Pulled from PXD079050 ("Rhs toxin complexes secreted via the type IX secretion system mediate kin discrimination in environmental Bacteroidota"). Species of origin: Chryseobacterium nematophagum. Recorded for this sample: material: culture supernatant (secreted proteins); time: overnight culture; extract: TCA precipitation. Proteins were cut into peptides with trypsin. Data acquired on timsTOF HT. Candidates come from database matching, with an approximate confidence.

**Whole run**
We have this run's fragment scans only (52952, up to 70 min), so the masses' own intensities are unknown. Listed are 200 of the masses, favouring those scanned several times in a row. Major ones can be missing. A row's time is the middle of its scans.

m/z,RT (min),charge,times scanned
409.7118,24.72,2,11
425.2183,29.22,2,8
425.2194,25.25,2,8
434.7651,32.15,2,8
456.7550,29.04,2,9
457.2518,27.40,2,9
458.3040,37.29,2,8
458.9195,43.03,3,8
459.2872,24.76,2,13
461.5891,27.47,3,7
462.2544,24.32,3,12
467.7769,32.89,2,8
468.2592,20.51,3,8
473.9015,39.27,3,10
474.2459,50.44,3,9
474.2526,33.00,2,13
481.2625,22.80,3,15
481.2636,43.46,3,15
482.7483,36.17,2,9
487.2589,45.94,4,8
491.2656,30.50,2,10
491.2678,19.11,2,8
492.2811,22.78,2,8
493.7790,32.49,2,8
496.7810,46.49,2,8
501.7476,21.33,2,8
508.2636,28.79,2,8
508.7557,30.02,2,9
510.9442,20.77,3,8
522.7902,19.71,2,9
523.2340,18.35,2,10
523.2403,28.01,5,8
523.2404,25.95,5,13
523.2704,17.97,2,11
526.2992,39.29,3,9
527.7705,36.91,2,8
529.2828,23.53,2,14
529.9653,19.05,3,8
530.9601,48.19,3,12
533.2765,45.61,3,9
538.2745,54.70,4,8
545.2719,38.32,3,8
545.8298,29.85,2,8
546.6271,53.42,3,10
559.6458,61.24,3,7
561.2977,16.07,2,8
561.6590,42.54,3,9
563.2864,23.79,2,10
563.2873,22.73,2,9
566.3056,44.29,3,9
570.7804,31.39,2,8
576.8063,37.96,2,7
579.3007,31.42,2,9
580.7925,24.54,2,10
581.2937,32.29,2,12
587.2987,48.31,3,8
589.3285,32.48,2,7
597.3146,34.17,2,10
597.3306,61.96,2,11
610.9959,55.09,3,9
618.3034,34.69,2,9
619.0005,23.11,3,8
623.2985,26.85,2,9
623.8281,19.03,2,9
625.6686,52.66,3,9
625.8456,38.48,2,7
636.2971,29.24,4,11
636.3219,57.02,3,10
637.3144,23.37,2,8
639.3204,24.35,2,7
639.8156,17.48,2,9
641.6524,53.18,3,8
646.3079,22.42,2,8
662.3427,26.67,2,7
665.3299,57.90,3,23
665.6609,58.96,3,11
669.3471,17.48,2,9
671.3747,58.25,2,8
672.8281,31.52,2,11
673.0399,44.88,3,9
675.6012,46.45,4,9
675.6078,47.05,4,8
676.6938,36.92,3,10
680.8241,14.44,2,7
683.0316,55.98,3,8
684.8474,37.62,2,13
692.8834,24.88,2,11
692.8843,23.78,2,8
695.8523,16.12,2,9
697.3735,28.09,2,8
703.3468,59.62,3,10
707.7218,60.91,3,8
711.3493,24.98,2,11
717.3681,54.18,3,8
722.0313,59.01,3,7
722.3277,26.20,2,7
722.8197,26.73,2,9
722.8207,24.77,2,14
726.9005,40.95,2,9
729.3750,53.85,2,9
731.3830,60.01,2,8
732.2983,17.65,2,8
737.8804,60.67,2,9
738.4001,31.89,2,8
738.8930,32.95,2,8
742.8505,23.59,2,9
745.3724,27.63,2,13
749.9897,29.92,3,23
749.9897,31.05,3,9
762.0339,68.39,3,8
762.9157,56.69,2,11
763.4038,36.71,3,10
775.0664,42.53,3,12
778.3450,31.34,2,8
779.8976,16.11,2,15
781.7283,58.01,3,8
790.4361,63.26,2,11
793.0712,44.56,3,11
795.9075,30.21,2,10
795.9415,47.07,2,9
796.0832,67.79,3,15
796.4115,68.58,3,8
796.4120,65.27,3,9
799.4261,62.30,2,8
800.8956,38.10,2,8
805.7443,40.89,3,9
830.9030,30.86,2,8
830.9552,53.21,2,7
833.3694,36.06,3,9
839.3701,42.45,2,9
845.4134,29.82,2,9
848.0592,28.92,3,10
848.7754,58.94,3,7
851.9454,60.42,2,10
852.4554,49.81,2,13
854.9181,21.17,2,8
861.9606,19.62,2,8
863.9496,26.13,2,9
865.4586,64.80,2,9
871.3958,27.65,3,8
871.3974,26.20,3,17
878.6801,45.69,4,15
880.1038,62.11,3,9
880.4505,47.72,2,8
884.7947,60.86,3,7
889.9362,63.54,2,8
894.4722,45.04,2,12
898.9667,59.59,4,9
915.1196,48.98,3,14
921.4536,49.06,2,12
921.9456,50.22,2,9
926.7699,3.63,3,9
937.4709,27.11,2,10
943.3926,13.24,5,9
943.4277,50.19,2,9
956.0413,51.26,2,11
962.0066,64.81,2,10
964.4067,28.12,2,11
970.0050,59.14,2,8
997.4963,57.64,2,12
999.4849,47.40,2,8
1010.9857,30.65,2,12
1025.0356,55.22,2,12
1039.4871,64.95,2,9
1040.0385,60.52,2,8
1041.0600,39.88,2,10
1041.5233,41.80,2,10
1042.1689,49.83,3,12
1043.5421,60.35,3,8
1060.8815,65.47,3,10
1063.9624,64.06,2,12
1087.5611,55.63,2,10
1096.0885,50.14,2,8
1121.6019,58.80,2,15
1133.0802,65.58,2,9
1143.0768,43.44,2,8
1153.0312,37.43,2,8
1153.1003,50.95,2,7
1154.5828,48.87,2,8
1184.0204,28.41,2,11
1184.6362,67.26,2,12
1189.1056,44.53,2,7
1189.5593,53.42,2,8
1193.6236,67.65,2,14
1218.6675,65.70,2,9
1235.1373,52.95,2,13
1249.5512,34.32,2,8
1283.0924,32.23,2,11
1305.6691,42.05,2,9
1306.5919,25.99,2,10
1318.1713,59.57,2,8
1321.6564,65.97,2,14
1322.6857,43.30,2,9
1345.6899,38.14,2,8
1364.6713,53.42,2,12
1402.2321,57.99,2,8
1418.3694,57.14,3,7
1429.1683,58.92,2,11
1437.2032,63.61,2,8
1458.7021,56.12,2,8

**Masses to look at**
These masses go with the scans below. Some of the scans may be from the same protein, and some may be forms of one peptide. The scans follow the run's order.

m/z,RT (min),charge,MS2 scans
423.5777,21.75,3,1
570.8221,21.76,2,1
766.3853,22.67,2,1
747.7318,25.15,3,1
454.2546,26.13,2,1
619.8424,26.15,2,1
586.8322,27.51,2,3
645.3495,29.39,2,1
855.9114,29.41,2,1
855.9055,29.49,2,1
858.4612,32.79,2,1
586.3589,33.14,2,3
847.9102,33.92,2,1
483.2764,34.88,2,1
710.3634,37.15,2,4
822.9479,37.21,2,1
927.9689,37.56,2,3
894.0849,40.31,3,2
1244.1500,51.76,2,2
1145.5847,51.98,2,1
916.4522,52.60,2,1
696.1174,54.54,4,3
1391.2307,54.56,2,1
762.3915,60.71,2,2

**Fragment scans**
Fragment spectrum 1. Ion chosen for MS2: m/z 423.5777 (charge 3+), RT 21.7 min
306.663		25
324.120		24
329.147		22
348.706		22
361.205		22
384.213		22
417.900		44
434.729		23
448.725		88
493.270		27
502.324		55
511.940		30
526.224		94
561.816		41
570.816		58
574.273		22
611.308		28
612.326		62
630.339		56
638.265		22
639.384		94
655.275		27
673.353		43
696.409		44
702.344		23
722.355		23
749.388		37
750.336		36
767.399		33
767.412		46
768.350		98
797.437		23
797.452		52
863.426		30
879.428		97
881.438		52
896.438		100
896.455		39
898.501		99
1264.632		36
Peak annotations: y4+ = 502.32, y5+ = 639.38, y6+ = 696.41, y6++ = 348.71, y7+ = 797.45, y8+ = 898.50, y10++ = 570.82, b6+ = 630.34, b7+ = 767.40, b7++ = 384.21, b8+ = 896.46, b8++ = 448.73, b10++ = 561.82, b6-H2O+ = 612.33, b7-H2O+ = 749.39, b8-NH3+ = 879.43, precursor-NH3+++ = 417.90
Putative IDs:
1) KLETTGHEIIK [very high, 99%]
Protein: Dihydrolipoyl dehydrogenase (lpdA, A0A3M7TG06)

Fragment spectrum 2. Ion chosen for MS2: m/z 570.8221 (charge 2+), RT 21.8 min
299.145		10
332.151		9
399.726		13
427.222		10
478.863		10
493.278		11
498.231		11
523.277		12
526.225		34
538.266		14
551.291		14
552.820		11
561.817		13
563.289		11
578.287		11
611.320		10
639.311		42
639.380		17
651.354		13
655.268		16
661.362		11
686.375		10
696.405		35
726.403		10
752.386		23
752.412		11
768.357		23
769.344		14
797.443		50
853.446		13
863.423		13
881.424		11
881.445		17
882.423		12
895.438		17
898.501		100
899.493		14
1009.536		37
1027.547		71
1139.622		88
Relative to scan 1, the neutral mass is about 128.08 Da lighter. The peaks in common include scan 1's y5+, y6+, y7+ and y8+. Shifted by that mass: scan 1's b7+ to 639.31 (b6+ here), b8+ to 768.36 (b7+ here).
Peak annotations: y5+ = 639.38, y6+ = 696.41, y7+ = 797.44, y8+ = 898.50, y9+ = 1027.55, b6+ = 639.31, b7+ = 768.36, b8+ = 881.45, y9-H2O+ = 1009.54, b4-H2O+ = 427.22, b8-H2O+ = 863.42, a6+ = 611.32, a8+ = 853.45, precursor-H2O++ = 561.82, HEII internal = 493.28
Putative IDs:
1) LETTGHEIIK [very high, 99%]
Protein: Dihydrolipoyl dehydrogenase (lpdA, A0A3M7TG06)

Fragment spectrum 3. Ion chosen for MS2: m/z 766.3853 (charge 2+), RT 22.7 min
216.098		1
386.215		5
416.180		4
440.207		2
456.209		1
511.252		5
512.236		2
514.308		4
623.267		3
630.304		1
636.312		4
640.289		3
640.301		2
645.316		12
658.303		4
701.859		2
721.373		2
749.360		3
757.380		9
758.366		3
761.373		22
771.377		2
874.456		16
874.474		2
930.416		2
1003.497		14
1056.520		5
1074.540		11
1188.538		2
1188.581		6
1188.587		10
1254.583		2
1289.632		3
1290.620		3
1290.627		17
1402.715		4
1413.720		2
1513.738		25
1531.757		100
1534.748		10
Peak annotations: y3+ = 386.22, y4+ = 514.31, y6+ = 761.37, y7+ = 874.46, y8+ = 1003.50, y9+ = 1074.54, y10+ = 1188.58, y11+ = 1289.63, y11++ = 645.32, y12+ = 1402.72, y12++ = 701.86, b6+ = 658.30, y9-H2O+ = 1056.52, y11-H2O++ = 636.31, b5-H2O+ = 511.25, b5-NH3+ = 512.24, b6-H2O+ = 640.29, precursor-H2O++ = 757.38, precursor+ = 1531.76, TN internal = 216.10, TNAE internal = 416.18
Putative IDs:
1) ELTNAEIC(cam)SKNPR [very high, 99%]
Protein: SPOR domain-containing protein (D1632_02780, A0A3M7LFN8)

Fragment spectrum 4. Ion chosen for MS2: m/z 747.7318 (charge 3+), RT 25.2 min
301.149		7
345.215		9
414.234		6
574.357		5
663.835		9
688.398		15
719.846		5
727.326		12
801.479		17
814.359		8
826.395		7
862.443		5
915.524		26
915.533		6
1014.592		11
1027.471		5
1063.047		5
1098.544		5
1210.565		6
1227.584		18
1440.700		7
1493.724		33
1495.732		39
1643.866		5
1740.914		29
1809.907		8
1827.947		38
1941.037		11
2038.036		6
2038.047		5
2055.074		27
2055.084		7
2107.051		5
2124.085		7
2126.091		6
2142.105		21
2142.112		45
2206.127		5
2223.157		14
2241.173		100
Peak annotations: y3+ = 345.22, y5+ = 574.36, y6+ = 688.40, y7+ = 801.48, y8+ = 915.52, y9+ = 1014.59, y14+ = 1643.87, y15+ = 1740.91, y16+ = 1827.95, y17+ = 1941.04, y18+ = 2055.07, y19+ = 2142.11, b3+ = 301.15, b4+ = 414.23, b10+ = 1098.54, b11+ = 1227.58, b12++ = 663.84, b13+ = 1440.70, y15-NH3++ = 862.44, y18-NH3+ = 2038.05, y19-H2O+ = 2124.09, y19-NH3++ = 1063.05, b11-NH3+ = 1210.57, precursor+ = 2241.17, PKENEE internal = 727.33
Putative IDs:
1) VSNISPKENEEVNINTKPTK [very high, 99%]
Protein: SPOR domain-containing protein (D1632_02780, A0A3M7LFN8)

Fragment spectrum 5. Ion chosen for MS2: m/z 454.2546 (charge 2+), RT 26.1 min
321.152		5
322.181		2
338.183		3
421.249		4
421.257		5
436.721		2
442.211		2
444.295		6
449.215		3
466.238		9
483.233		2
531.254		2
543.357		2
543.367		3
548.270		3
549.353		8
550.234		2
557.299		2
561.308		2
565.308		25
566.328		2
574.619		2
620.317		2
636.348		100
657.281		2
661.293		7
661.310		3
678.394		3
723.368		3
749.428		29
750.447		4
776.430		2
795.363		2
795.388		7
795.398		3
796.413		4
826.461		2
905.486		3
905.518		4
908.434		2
Peak annotations: y2+ = 338.18, y3+ = 466.24, y4+ = 565.31, y5+ = 636.35, y6+ = 749.43, y2-NH3+ = 321.15, y3-NH3+ = 449.22
Putative IDs:
1) SAIAVQYR [very high, 99%]
Protein: SPOR domain-containing protein (D1632_02780, A0A3M7LFN8)

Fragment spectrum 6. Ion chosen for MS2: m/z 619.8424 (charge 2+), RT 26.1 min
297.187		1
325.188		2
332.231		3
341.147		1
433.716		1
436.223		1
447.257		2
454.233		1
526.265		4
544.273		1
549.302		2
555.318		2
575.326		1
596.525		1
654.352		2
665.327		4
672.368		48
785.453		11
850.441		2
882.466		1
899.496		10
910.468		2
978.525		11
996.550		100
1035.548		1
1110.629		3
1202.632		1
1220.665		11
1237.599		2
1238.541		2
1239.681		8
Peak annotations: y3+ = 332.23, y4+ = 447.26, y6+ = 672.37, y7+ = 785.45, y8+ = 899.50, y9+ = 996.55, y10++ = 555.32, b4+ = 454.23, y6-H2O+ = 654.35, y8-NH3+ = 882.47, b4-H2O+ = 436.22, b5-H2O+ = 549.30, LPN internal = 325.19, PQD internal = 341.15, PQDGK internal = 526.27, PNLPQD internal = 665.33
Putative IDs:
1) ELPNLPQDGKK [very high, 99%]
Protein: Dihydrolipoyl dehydrogenase (lpdA, A0A3M7TG06)

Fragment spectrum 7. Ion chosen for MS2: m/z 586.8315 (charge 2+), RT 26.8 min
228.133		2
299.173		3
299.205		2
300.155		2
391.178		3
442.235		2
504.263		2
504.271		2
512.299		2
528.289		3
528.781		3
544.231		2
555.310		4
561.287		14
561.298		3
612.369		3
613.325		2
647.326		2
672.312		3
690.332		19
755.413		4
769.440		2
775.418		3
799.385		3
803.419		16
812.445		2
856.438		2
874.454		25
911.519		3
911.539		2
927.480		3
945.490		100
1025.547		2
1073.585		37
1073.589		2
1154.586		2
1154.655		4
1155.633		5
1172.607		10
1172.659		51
Peak annotations: y3+ = 391.18, y4+ = 504.26, y5+ = 561.29, y6+ = 690.33, y7+ = 803.42, y8+ = 874.45, y9+ = 945.49, y10+ = 1073.59, b3+ = 299.21, b6+ = 612.37, b9+ = 911.52, y6-H2O+ = 672.31, y8-H2O+ = 856.44, y9-H2O+ = 927.48, y10-H2O++ = 528.29, y10-NH3++ = 528.78, LEG internal = 300.16
Putative IDs:
1) VKAALEGLEDK [very high, 99%]
Protein: SPOR domain-containing protein (D1632_02780, A0A3M7LFN8)

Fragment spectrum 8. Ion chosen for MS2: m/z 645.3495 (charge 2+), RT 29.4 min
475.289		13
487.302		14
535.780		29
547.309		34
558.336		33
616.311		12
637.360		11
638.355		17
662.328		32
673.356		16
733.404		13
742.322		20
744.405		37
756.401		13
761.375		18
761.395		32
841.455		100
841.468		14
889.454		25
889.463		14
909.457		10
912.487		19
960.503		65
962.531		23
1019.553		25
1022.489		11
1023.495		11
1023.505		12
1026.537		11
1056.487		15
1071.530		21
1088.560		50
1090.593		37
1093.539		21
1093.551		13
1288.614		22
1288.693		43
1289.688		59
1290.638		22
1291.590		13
Peak annotations: y4+ = 475.29, y5+ = 638.36, y8+ = 962.53, y9+ = 1019.55, y10+ = 1090.59, precursor+ = 1289.69
Putative IDs:
1) AQAGPNLYTQVK [high, 90%]
Protein: S1/P1 Nuclease (D1632_11475, A0A3M7L8B2)
Likely co-fragmented peptide: VRYENVFNAPADAPSKR (3+, m/z 645.34): y4+ = 487.30, y5+ = 558.34, b5+ = 662.33, y7+ = 744.41, b6+ = 761.40, y8+ = 841.46, y9+ = 912.49, y10+ = 1026.54, b9+ = 1093.55

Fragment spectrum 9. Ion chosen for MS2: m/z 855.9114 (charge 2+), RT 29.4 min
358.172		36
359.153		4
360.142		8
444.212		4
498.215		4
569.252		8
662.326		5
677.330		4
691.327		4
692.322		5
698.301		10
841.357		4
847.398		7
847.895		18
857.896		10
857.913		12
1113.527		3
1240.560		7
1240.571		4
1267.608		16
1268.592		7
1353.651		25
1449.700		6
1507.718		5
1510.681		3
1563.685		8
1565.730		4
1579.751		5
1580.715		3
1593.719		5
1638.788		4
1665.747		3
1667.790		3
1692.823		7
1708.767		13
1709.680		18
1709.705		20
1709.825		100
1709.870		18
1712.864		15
Peak annotations: y9+ = 1113.53, y11+ = 1267.61, y12++ = 691.33, y13+ = 1510.68, b4+ = 444.21, precursor-NH3++ = 847.40
Putative IDs:
1) SLENPGGQEM(ox)ITQYK [high, 90%]
Protein: Thioredoxin family protein (D1632_07040, A0A3M7L9C5)

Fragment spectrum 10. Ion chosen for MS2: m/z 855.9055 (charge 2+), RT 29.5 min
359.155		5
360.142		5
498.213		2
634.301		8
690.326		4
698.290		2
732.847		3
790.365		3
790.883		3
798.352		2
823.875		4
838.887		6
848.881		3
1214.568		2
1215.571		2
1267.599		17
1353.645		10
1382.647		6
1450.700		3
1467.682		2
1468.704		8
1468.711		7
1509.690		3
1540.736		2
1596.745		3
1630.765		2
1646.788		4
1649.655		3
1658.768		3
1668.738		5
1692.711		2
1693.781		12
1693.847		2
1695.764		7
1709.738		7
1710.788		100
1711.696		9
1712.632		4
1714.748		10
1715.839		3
Peak annotations: y11+ = 1267.60, y11++ = 634.30
Putative IDs:
1) SLENPGGQEM(ox)ITQYK [low, 60%]
Protein: Thioredoxin family protein (D1632_07040, A0A3M7L9C5), if the peptide is right

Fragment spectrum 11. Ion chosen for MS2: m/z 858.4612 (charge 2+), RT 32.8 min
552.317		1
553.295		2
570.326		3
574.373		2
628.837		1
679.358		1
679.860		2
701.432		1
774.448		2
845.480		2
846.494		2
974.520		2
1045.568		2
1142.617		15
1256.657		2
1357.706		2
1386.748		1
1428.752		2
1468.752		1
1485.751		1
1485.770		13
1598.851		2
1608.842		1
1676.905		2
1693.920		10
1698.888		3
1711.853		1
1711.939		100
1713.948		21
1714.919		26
Peak annotations: y7+ = 701.43, y13+ = 1386.75, y6-H2O+ = 570.33, y15-H2O+ = 1598.85
Putative IDs:
1) VTEYSANHIIIATGAR [low, 60%]
Protein: Dihydrolipoyl dehydrogenase (lpdA, A0A3M7TG06), if the peptide is right

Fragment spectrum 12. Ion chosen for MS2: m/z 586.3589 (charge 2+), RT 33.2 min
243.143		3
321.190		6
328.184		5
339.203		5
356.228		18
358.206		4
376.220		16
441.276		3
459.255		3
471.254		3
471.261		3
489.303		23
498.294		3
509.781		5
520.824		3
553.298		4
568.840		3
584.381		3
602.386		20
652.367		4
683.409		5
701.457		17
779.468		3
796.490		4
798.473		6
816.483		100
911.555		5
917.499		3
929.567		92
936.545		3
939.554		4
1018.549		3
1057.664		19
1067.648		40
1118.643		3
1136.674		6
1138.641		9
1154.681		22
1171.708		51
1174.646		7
Peak annotations: y4+ = 376.22, y5+ = 489.30, y6+ = 602.39, y7+ = 701.46, y8+ = 816.48, y9+ = 929.57, y10+ = 1057.66, b2+ = 243.14, b3+ = 356.23, b4+ = 471.25, b6+ = 683.41, b7+ = 796.49, y4-H2O+ = 358.21, y6-H2O+ = 584.38, y8-H2O+ = 798.47, y9-H2O+ = 911.56, y10-NH3++ = 520.82, b3-NH3+ = 339.20, b5-NH3+ = 553.30, b7-NH3+ = 779.47, b9-H2O+ = 936.55, precursor+ = 1171.71, IDV internal = 328.18
Putative IDs:
1) NKIDVILGTAK [very high, 99%]
Protein: Dihydrolipoyl dehydrogenase (lpdA, A0A3M7TG06)

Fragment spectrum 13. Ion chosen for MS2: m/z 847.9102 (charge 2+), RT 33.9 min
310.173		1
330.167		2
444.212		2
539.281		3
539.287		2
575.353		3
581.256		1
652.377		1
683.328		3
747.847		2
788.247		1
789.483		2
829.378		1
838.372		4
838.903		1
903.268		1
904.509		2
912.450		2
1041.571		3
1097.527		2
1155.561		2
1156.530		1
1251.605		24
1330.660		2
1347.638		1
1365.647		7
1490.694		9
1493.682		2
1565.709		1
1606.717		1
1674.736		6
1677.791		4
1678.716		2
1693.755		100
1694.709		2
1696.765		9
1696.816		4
Compared with scan 9, this peptide measures about 16.00 Da lighter. The peaks in common include scan 9's b4+. Moved by the same mass, divided by the ion's charge: scan 9's y9+ to 1097.53, y11+ to 1251.61, y12++ to 683.33.
Peak annotations: y2+ = 310.17, y4+ = 539.28, y5+ = 652.38, y7+ = 912.45, y9+ = 1097.53, y11+ = 1251.61, y12+ = 1365.65, y12++ = 683.33, y13++ = 747.85, b3+ = 330.17, b4+ = 444.21, b11+ = 1156.53, y12-H2O+ = 1347.64, b6-NH3+ = 581.26, precursor-H2O++ = 838.90
Putative IDs:
1) SLENPGGQEMITQYK [very high, 99%]
Protein: Thioredoxin family protein (D1632_07040, A0A3M7L9C5)

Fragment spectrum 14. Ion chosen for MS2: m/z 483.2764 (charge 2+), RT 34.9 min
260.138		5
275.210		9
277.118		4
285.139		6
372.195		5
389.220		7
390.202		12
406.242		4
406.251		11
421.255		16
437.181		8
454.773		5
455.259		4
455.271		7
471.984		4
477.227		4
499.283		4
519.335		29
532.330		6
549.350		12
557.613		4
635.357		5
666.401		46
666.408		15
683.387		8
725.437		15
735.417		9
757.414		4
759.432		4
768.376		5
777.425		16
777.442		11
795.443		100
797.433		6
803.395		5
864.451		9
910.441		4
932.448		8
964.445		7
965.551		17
Peak annotations: y2+ = 275.21, y3+ = 406.25, y4+ = 519.34, y5+ = 666.40, y6+ = 795.44, y7++ = 454.77, y3-NH3+ = 389.22, y6-H2O+ = 777.43, precursor+ = 965.55, EF internal = 277.12, IEF-H2O internal = 372.20, IEF internal = 390.20
Putative IDs:
1) GIEFLMKK [very high, 99%]
Protein: Dihydrolipoyl dehydrogenase (lpdA, A0A3M7TG06)

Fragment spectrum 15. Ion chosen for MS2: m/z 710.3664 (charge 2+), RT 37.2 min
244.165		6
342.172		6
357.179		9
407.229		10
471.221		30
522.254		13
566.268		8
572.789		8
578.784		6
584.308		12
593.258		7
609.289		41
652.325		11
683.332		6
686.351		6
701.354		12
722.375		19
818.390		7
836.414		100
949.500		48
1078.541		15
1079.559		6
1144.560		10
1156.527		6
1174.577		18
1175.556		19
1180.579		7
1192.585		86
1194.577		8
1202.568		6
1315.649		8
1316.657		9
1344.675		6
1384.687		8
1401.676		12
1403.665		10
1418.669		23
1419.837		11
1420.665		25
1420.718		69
Peak annotations: y2+ = 244.17, y3+ = 407.23, y4+ = 522.25, y5+ = 609.29, y6+ = 722.38, y7+ = 836.41, y8+ = 949.50, y9+ = 1078.54, y10+ = 1192.59, b3+ = 342.17, b4+ = 471.22, b5+ = 584.31, y10-H2O+ = 1174.58, y10-NH3+ = 1175.56, precursor-H2O++ = 701.35, INE internal = 357.18
Putative IDs:
1) NINEINISDYPK [very high, 99%]
Protein: T9SS C-terminal target domain-containing protein (D1632_14900, A0A3M7L9F9)

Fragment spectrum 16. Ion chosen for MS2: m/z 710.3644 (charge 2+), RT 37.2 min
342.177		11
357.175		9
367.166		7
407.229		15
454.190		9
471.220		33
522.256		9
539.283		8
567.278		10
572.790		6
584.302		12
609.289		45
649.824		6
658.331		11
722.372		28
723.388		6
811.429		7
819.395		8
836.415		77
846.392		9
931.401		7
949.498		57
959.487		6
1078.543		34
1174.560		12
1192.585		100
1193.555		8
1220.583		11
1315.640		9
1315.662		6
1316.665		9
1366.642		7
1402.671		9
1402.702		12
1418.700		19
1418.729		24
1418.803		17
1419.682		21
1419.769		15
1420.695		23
The same precursor as scan 15 and at about the same time. The peaks in common include that scan's y3+, y4+, y5+, y6+, y7+, y8+, y9+ and y10+.
Peak annotations: y3+ = 407.23, y4+ = 522.26, y5+ = 609.29, y6+ = 722.37, y7+ = 836.42, y8+ = 949.50, y9+ = 1078.54, y10+ = 1192.59, b3+ = 342.18, b4+ = 471.22, b5+ = 584.30, b7+ = 811.43, y7-NH3+ = 819.40, b4-NH3+ = 454.19, b5-NH3+ = 567.28, INE internal = 357.18
Putative IDs:
1) NINEINISDYPK [very high, 99%]
Protein: T9SS C-terminal target domain-containing protein (D1632_14900, A0A3M7L9F9)

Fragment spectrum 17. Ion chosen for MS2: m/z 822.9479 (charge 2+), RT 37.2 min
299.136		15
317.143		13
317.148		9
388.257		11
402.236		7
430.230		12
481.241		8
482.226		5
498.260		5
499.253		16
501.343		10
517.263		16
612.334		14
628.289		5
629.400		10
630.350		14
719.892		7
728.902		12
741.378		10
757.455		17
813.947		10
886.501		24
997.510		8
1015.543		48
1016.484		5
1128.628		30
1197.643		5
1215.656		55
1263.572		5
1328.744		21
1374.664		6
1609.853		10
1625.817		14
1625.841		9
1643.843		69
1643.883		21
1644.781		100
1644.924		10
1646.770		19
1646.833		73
Peak annotations: y3+ = 388.26, y4+ = 501.34, y5+ = 629.40, y6+ = 757.46, y7+ = 886.50, y8+ = 1015.54, y9+ = 1128.63, y10+ = 1215.66, y11+ = 1328.74, y12++ = 728.90, b3+ = 317.14, b4+ = 430.23, b5+ = 517.26, b6+ = 630.35, b9+ = 1016.48, y10-H2O+ = 1197.64, y12-H2O++ = 719.89, b3-H2O+ = 299.14, b5-H2O+ = 499.25, b6-H2O+ = 612.33, b7-H2O+ = 741.38, a4+ = 402.24, precursor-H2O++ = 813.95
Putative IDs:
1) STQLSIEEQQIIQK [very high, 99%]
Protein: Thioredoxin family protein (D1632_07040, A0A3M7L9C5)

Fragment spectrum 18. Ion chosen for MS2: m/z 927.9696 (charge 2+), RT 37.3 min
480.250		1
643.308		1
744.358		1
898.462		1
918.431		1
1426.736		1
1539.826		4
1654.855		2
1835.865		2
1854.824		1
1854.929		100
Peak annotations: y4+ = 480.25, y5+ = 643.31, y6+ = 744.36, y13+ = 1426.74, y14+ = 1539.83, y15+ = 1654.86, b9+ = 898.46, precursor+ = 1854.93
Putative IDs:
1) AEDLGGNKINVTYFGEK [high, 90%]
Protein: S1/P1 Nuclease (D1632_11475, A0A3M7L8B2)

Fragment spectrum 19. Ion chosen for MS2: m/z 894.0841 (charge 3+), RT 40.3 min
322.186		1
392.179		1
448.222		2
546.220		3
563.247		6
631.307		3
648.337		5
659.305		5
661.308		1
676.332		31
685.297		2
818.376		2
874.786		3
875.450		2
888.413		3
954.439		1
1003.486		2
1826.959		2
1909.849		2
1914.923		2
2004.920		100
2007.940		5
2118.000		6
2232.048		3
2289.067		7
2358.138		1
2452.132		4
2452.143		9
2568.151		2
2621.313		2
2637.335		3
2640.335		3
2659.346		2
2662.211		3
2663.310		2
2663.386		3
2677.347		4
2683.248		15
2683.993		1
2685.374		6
Peak annotations: y17++ = 954.44, y18+ = 2004.92, y19+ = 2118.00, y20+ = 2232.05, y21+ = 2289.07, y22+ = 2452.13, b3+ = 392.18, b5+ = 563.25, b6+ = 676.33, b5-NH3+ = 546.22, b6-NH3+ = 659.31, a6+ = 648.34, precursor-NH3+++ = 888.41, YGNI internal = 448.22
Putative IDs:
1) IDYGNIPGC(cam)TYC(cam)HPEVASVGLTEK [high, 90%]
Protein: Dihydrolipoyl dehydrogenase (lpdA, A0A3M7TG06)

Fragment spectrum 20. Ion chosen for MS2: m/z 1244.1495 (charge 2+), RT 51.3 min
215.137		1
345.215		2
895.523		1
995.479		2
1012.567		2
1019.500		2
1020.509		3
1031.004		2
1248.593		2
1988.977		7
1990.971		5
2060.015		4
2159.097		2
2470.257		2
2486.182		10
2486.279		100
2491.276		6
Peak annotations: y3+ = 345.22, y10+ = 1248.59, b9+ = 1012.57
Putative IDs:
1) TAIIEKENLGGIC(cam)LNWGC(cam)IPTK [low, 60%]
Protein: Dihydrolipoyl dehydrogenase (lpdA, A0A3M7TG06), if the peptide is right

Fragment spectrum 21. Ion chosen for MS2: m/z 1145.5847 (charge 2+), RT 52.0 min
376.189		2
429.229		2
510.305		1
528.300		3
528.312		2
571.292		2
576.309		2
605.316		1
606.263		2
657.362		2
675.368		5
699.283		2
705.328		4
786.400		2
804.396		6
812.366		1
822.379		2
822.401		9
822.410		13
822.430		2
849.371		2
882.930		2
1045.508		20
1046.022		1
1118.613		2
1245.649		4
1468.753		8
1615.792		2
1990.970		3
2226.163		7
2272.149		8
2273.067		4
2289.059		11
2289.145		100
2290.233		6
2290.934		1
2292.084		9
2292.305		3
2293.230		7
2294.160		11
Peak annotations: y5+ = 605.32, y7+ = 849.37, y9+ = 1045.51, y13+ = 1468.75, y14+ = 1615.79, y17+ = 1990.97, b5+ = 528.30, b6+ = 675.37, b7+ = 822.41, b11+ = 1245.65, b6-H2O+ = 657.36, b7-H2O+ = 804.40, VEF internal = 376.19, PVEDEE internal = 699.28
Putative IDs:
1) VTVVEFM(ox)PNIVPVEDEEISK [high, 90%]
Protein: Dihydrolipoyl dehydrogenase (lpdA, A0A3M7TG06)

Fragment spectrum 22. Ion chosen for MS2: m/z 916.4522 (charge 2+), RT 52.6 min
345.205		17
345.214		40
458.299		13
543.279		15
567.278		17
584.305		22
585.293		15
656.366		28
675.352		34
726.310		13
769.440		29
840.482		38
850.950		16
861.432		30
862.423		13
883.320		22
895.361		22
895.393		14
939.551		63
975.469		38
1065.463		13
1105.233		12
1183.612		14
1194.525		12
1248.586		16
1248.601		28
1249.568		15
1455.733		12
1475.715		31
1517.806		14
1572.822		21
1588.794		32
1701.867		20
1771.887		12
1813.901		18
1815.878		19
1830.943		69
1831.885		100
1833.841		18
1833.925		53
Peak annotations: y3+ = 345.21, y4+ = 458.30, y6+ = 675.35, y7+ = 861.43, y8+ = 975.47, y10+ = 1248.59, y13+ = 1475.72, y14+ = 1588.79, b6+ = 584.31, b6-NH3+ = 567.28, precursor+ = 1831.89
Putative IDs:
1) ENLGGIC(cam)LNWGC(cam)IPTK [very high, 98%]
Protein: Dihydrolipoyl dehydrogenase (lpdA, A0A3M7TG06)

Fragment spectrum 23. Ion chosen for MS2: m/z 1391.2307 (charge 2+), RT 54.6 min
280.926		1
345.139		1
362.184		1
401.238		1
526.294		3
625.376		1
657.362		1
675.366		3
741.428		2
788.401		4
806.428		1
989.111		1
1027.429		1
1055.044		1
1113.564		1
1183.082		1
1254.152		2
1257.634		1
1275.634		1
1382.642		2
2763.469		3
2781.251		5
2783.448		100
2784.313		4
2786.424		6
Peak annotations: y4+ = 526.29, y6+ = 741.43, b6+ = 675.37, y20-H2O++ = 1183.08, b6-H2O+ = 657.36, b7-H2O+ = 788.40, b10-NH3+ = 1113.56
Putative IDs:
1) VTVVEFMPNIVPVEDEEISKHLEK [low, 60%]
Protein: Dihydrolipoyl dehydrogenase (lpdA, A0A3M7TG06), if the peptide is right

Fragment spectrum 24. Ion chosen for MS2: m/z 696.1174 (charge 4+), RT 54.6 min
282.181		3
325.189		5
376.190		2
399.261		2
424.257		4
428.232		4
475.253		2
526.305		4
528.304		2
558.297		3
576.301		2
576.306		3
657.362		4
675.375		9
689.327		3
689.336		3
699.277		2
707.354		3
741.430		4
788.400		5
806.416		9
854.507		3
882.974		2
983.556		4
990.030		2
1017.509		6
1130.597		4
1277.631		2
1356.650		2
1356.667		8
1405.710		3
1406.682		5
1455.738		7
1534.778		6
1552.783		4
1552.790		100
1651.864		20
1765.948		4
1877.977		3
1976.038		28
Peak annotations: y4+ = 526.31, y6+ = 741.43, y7+ = 854.51, y8+ = 983.56, y11+ = 1356.67, y12+ = 1455.74, y13+ = 1552.78, y14+ = 1651.86, y15++ = 882.97, y17+ = 1976.04, b4+ = 399.26, b5+ = 528.30, b6+ = 675.38, b7+ = 806.42, b9+ = 1017.51, b10+ = 1130.60, y13-H2O+ = 1534.78, b3-H2O+ = 282.18, b6-H2O+ = 657.36, b7-H2O+ = 788.40, PNI internal = 325.19, VEF internal = 376.19, PNIV internal = 424.26, VVEF internal = 475.25
Putative IDs:
1) VTVVEFMPNIVPVEDEEISKHLEK [very high, 99%]
Protein: Dihydrolipoyl dehydrogenase (lpdA, A0A3M7TG06)

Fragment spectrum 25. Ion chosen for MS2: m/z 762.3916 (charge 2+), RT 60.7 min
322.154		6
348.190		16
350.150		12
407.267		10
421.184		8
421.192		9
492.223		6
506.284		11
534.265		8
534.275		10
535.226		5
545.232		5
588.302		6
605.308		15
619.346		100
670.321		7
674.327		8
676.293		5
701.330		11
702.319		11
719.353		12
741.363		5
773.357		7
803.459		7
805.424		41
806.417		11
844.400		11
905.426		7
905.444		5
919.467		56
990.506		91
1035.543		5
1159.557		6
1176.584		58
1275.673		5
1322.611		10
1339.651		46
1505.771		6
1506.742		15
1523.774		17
Peak annotations: y3+ = 407.27, y5+ = 619.35, y6+ = 805.42, y7+ = 919.47, y8+ = 990.51, y9+ = 1176.58, y10+ = 1339.65, y10++ = 670.32, b3+ = 348.19, b4+ = 534.28, b5+ = 605.31, b6+ = 719.35, b7+ = 905.43, y9-NH3+ = 1159.56, y10-NH3+ = 1322.61, b6-NH3+ = 702.32, precursor+ = 1523.77, YW-CO internal = 322.15, YW internal = 350.15, AYW internal = 421.18, AYWA internal = 492.22
Putative IDs:
1) LAYWANWPDFIK [very high, 99%]
Protein: S1/P1 Nuclease (D1632_11475, A0A3M7L8B2)

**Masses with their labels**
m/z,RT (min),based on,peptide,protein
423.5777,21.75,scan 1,KLETTGHEIIK,lpdA
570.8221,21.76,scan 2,LETTGHEIIK,lpdA
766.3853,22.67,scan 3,ELTNAEIC(cam)SKNPR,SPOR domain-containing protein (A0A3M7LFN8)
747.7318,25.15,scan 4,VSNISPKENEEVNINTKPTK,SPOR domain-containing protein (A0A3M7LFN8)
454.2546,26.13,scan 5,SAIAVQYR,SPOR domain-containing protein (A0A3M7LFN8)
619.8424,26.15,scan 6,ELPNLPQDGKK,lpdA
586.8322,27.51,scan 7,VKAALEGLEDK,SPOR domain-containing protein (A0A3M7LFN8)
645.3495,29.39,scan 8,AQAGPNLYTQVK,S1/P1 Nuclease (A0A3M7L8B2)
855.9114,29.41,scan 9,SLENPGGQEM(ox)ITQYK,Thioredoxin family protein (A0A3M7L9C5)
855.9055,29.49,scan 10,SLENPGGQEM(ox)ITQYK (uncertain),"Thioredoxin family protein (A0A3M7L9C5), if the peptide is right"
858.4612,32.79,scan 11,VTEYSANHIIIATGAR (uncertain),"lpdA, if the peptide is right"
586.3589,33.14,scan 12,NKIDVILGTAK,lpdA
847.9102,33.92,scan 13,SLENPGGQEMITQYK,Thioredoxin family protein (A0A3M7L9C5)
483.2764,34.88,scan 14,GIEFLMKK,lpdA
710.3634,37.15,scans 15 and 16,NINEINISDYPK,T9SS C-terminal target domain-containing protein (A0A3M7L9F9)
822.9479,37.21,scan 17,STQLSIEEQQIIQK,Thioredoxin family protein (A0A3M7L9C5)
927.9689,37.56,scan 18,AEDLGGNKINVTYFGEK,S1/P1 Nuclease (A0A3M7L8B2)
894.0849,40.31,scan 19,IDYGNIPGC(cam)TYC(cam)HPEVASVGLTEK,lpdA
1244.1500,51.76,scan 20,TAIIEKENLGGIC(cam)LNWGC(cam)IPTK (uncertain),"lpdA, if the peptide is right"
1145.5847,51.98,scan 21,VTVVEFM(ox)PNIVPVEDEEISK,lpdA
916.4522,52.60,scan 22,ENLGGIC(cam)LNWGC(cam)IPTK,lpdA
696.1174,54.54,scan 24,VTVVEFMPNIVPVEDEEISKHLEK,lpdA
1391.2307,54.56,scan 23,VTVVEFMPNIVPVEDEEISKHLEK (uncertain),"lpdA, if the peptide is right"
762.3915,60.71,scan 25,LAYWANWPDFIK,S1/P1 Nuclease (A0A3M7L8B2)

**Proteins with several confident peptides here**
- Scans 1, 2, 6, 12, 14, 19, 21, 22 and 24: 9 peptides of Dihydrolipoyl dehydrogenase (lpdA, A0A3M7TG06). These scans cover residues 34-49, 95-113, 147-157, 197-220, 338-361 and 426-436 of its 462 residues. Scans 11, 20 and 23 may belong here too.
- Scans 3, 4, 5 and 7: 4 peptides of SPOR domain-containing protein (D1632_02780, A0A3M7LFN8). These scans cover residues 43-53, 57-76, 83-95 and 164-171 of its 178 residues.
- Scans 8, 18 and 25: 3 peptides of S1/P1 Nuclease (D1632_11475, A0A3M7L8B2). These scans cover residues 56-67, 100-111 and 150-166 of its 263 residues.
- Scans 9, 13 and 17: 2 peptides of Thioredoxin family protein (D1632_07040, A0A3M7L9C5). These scans cover residues 89-103 and 152-165 of its 170 residues. Scan 10 may belong here too.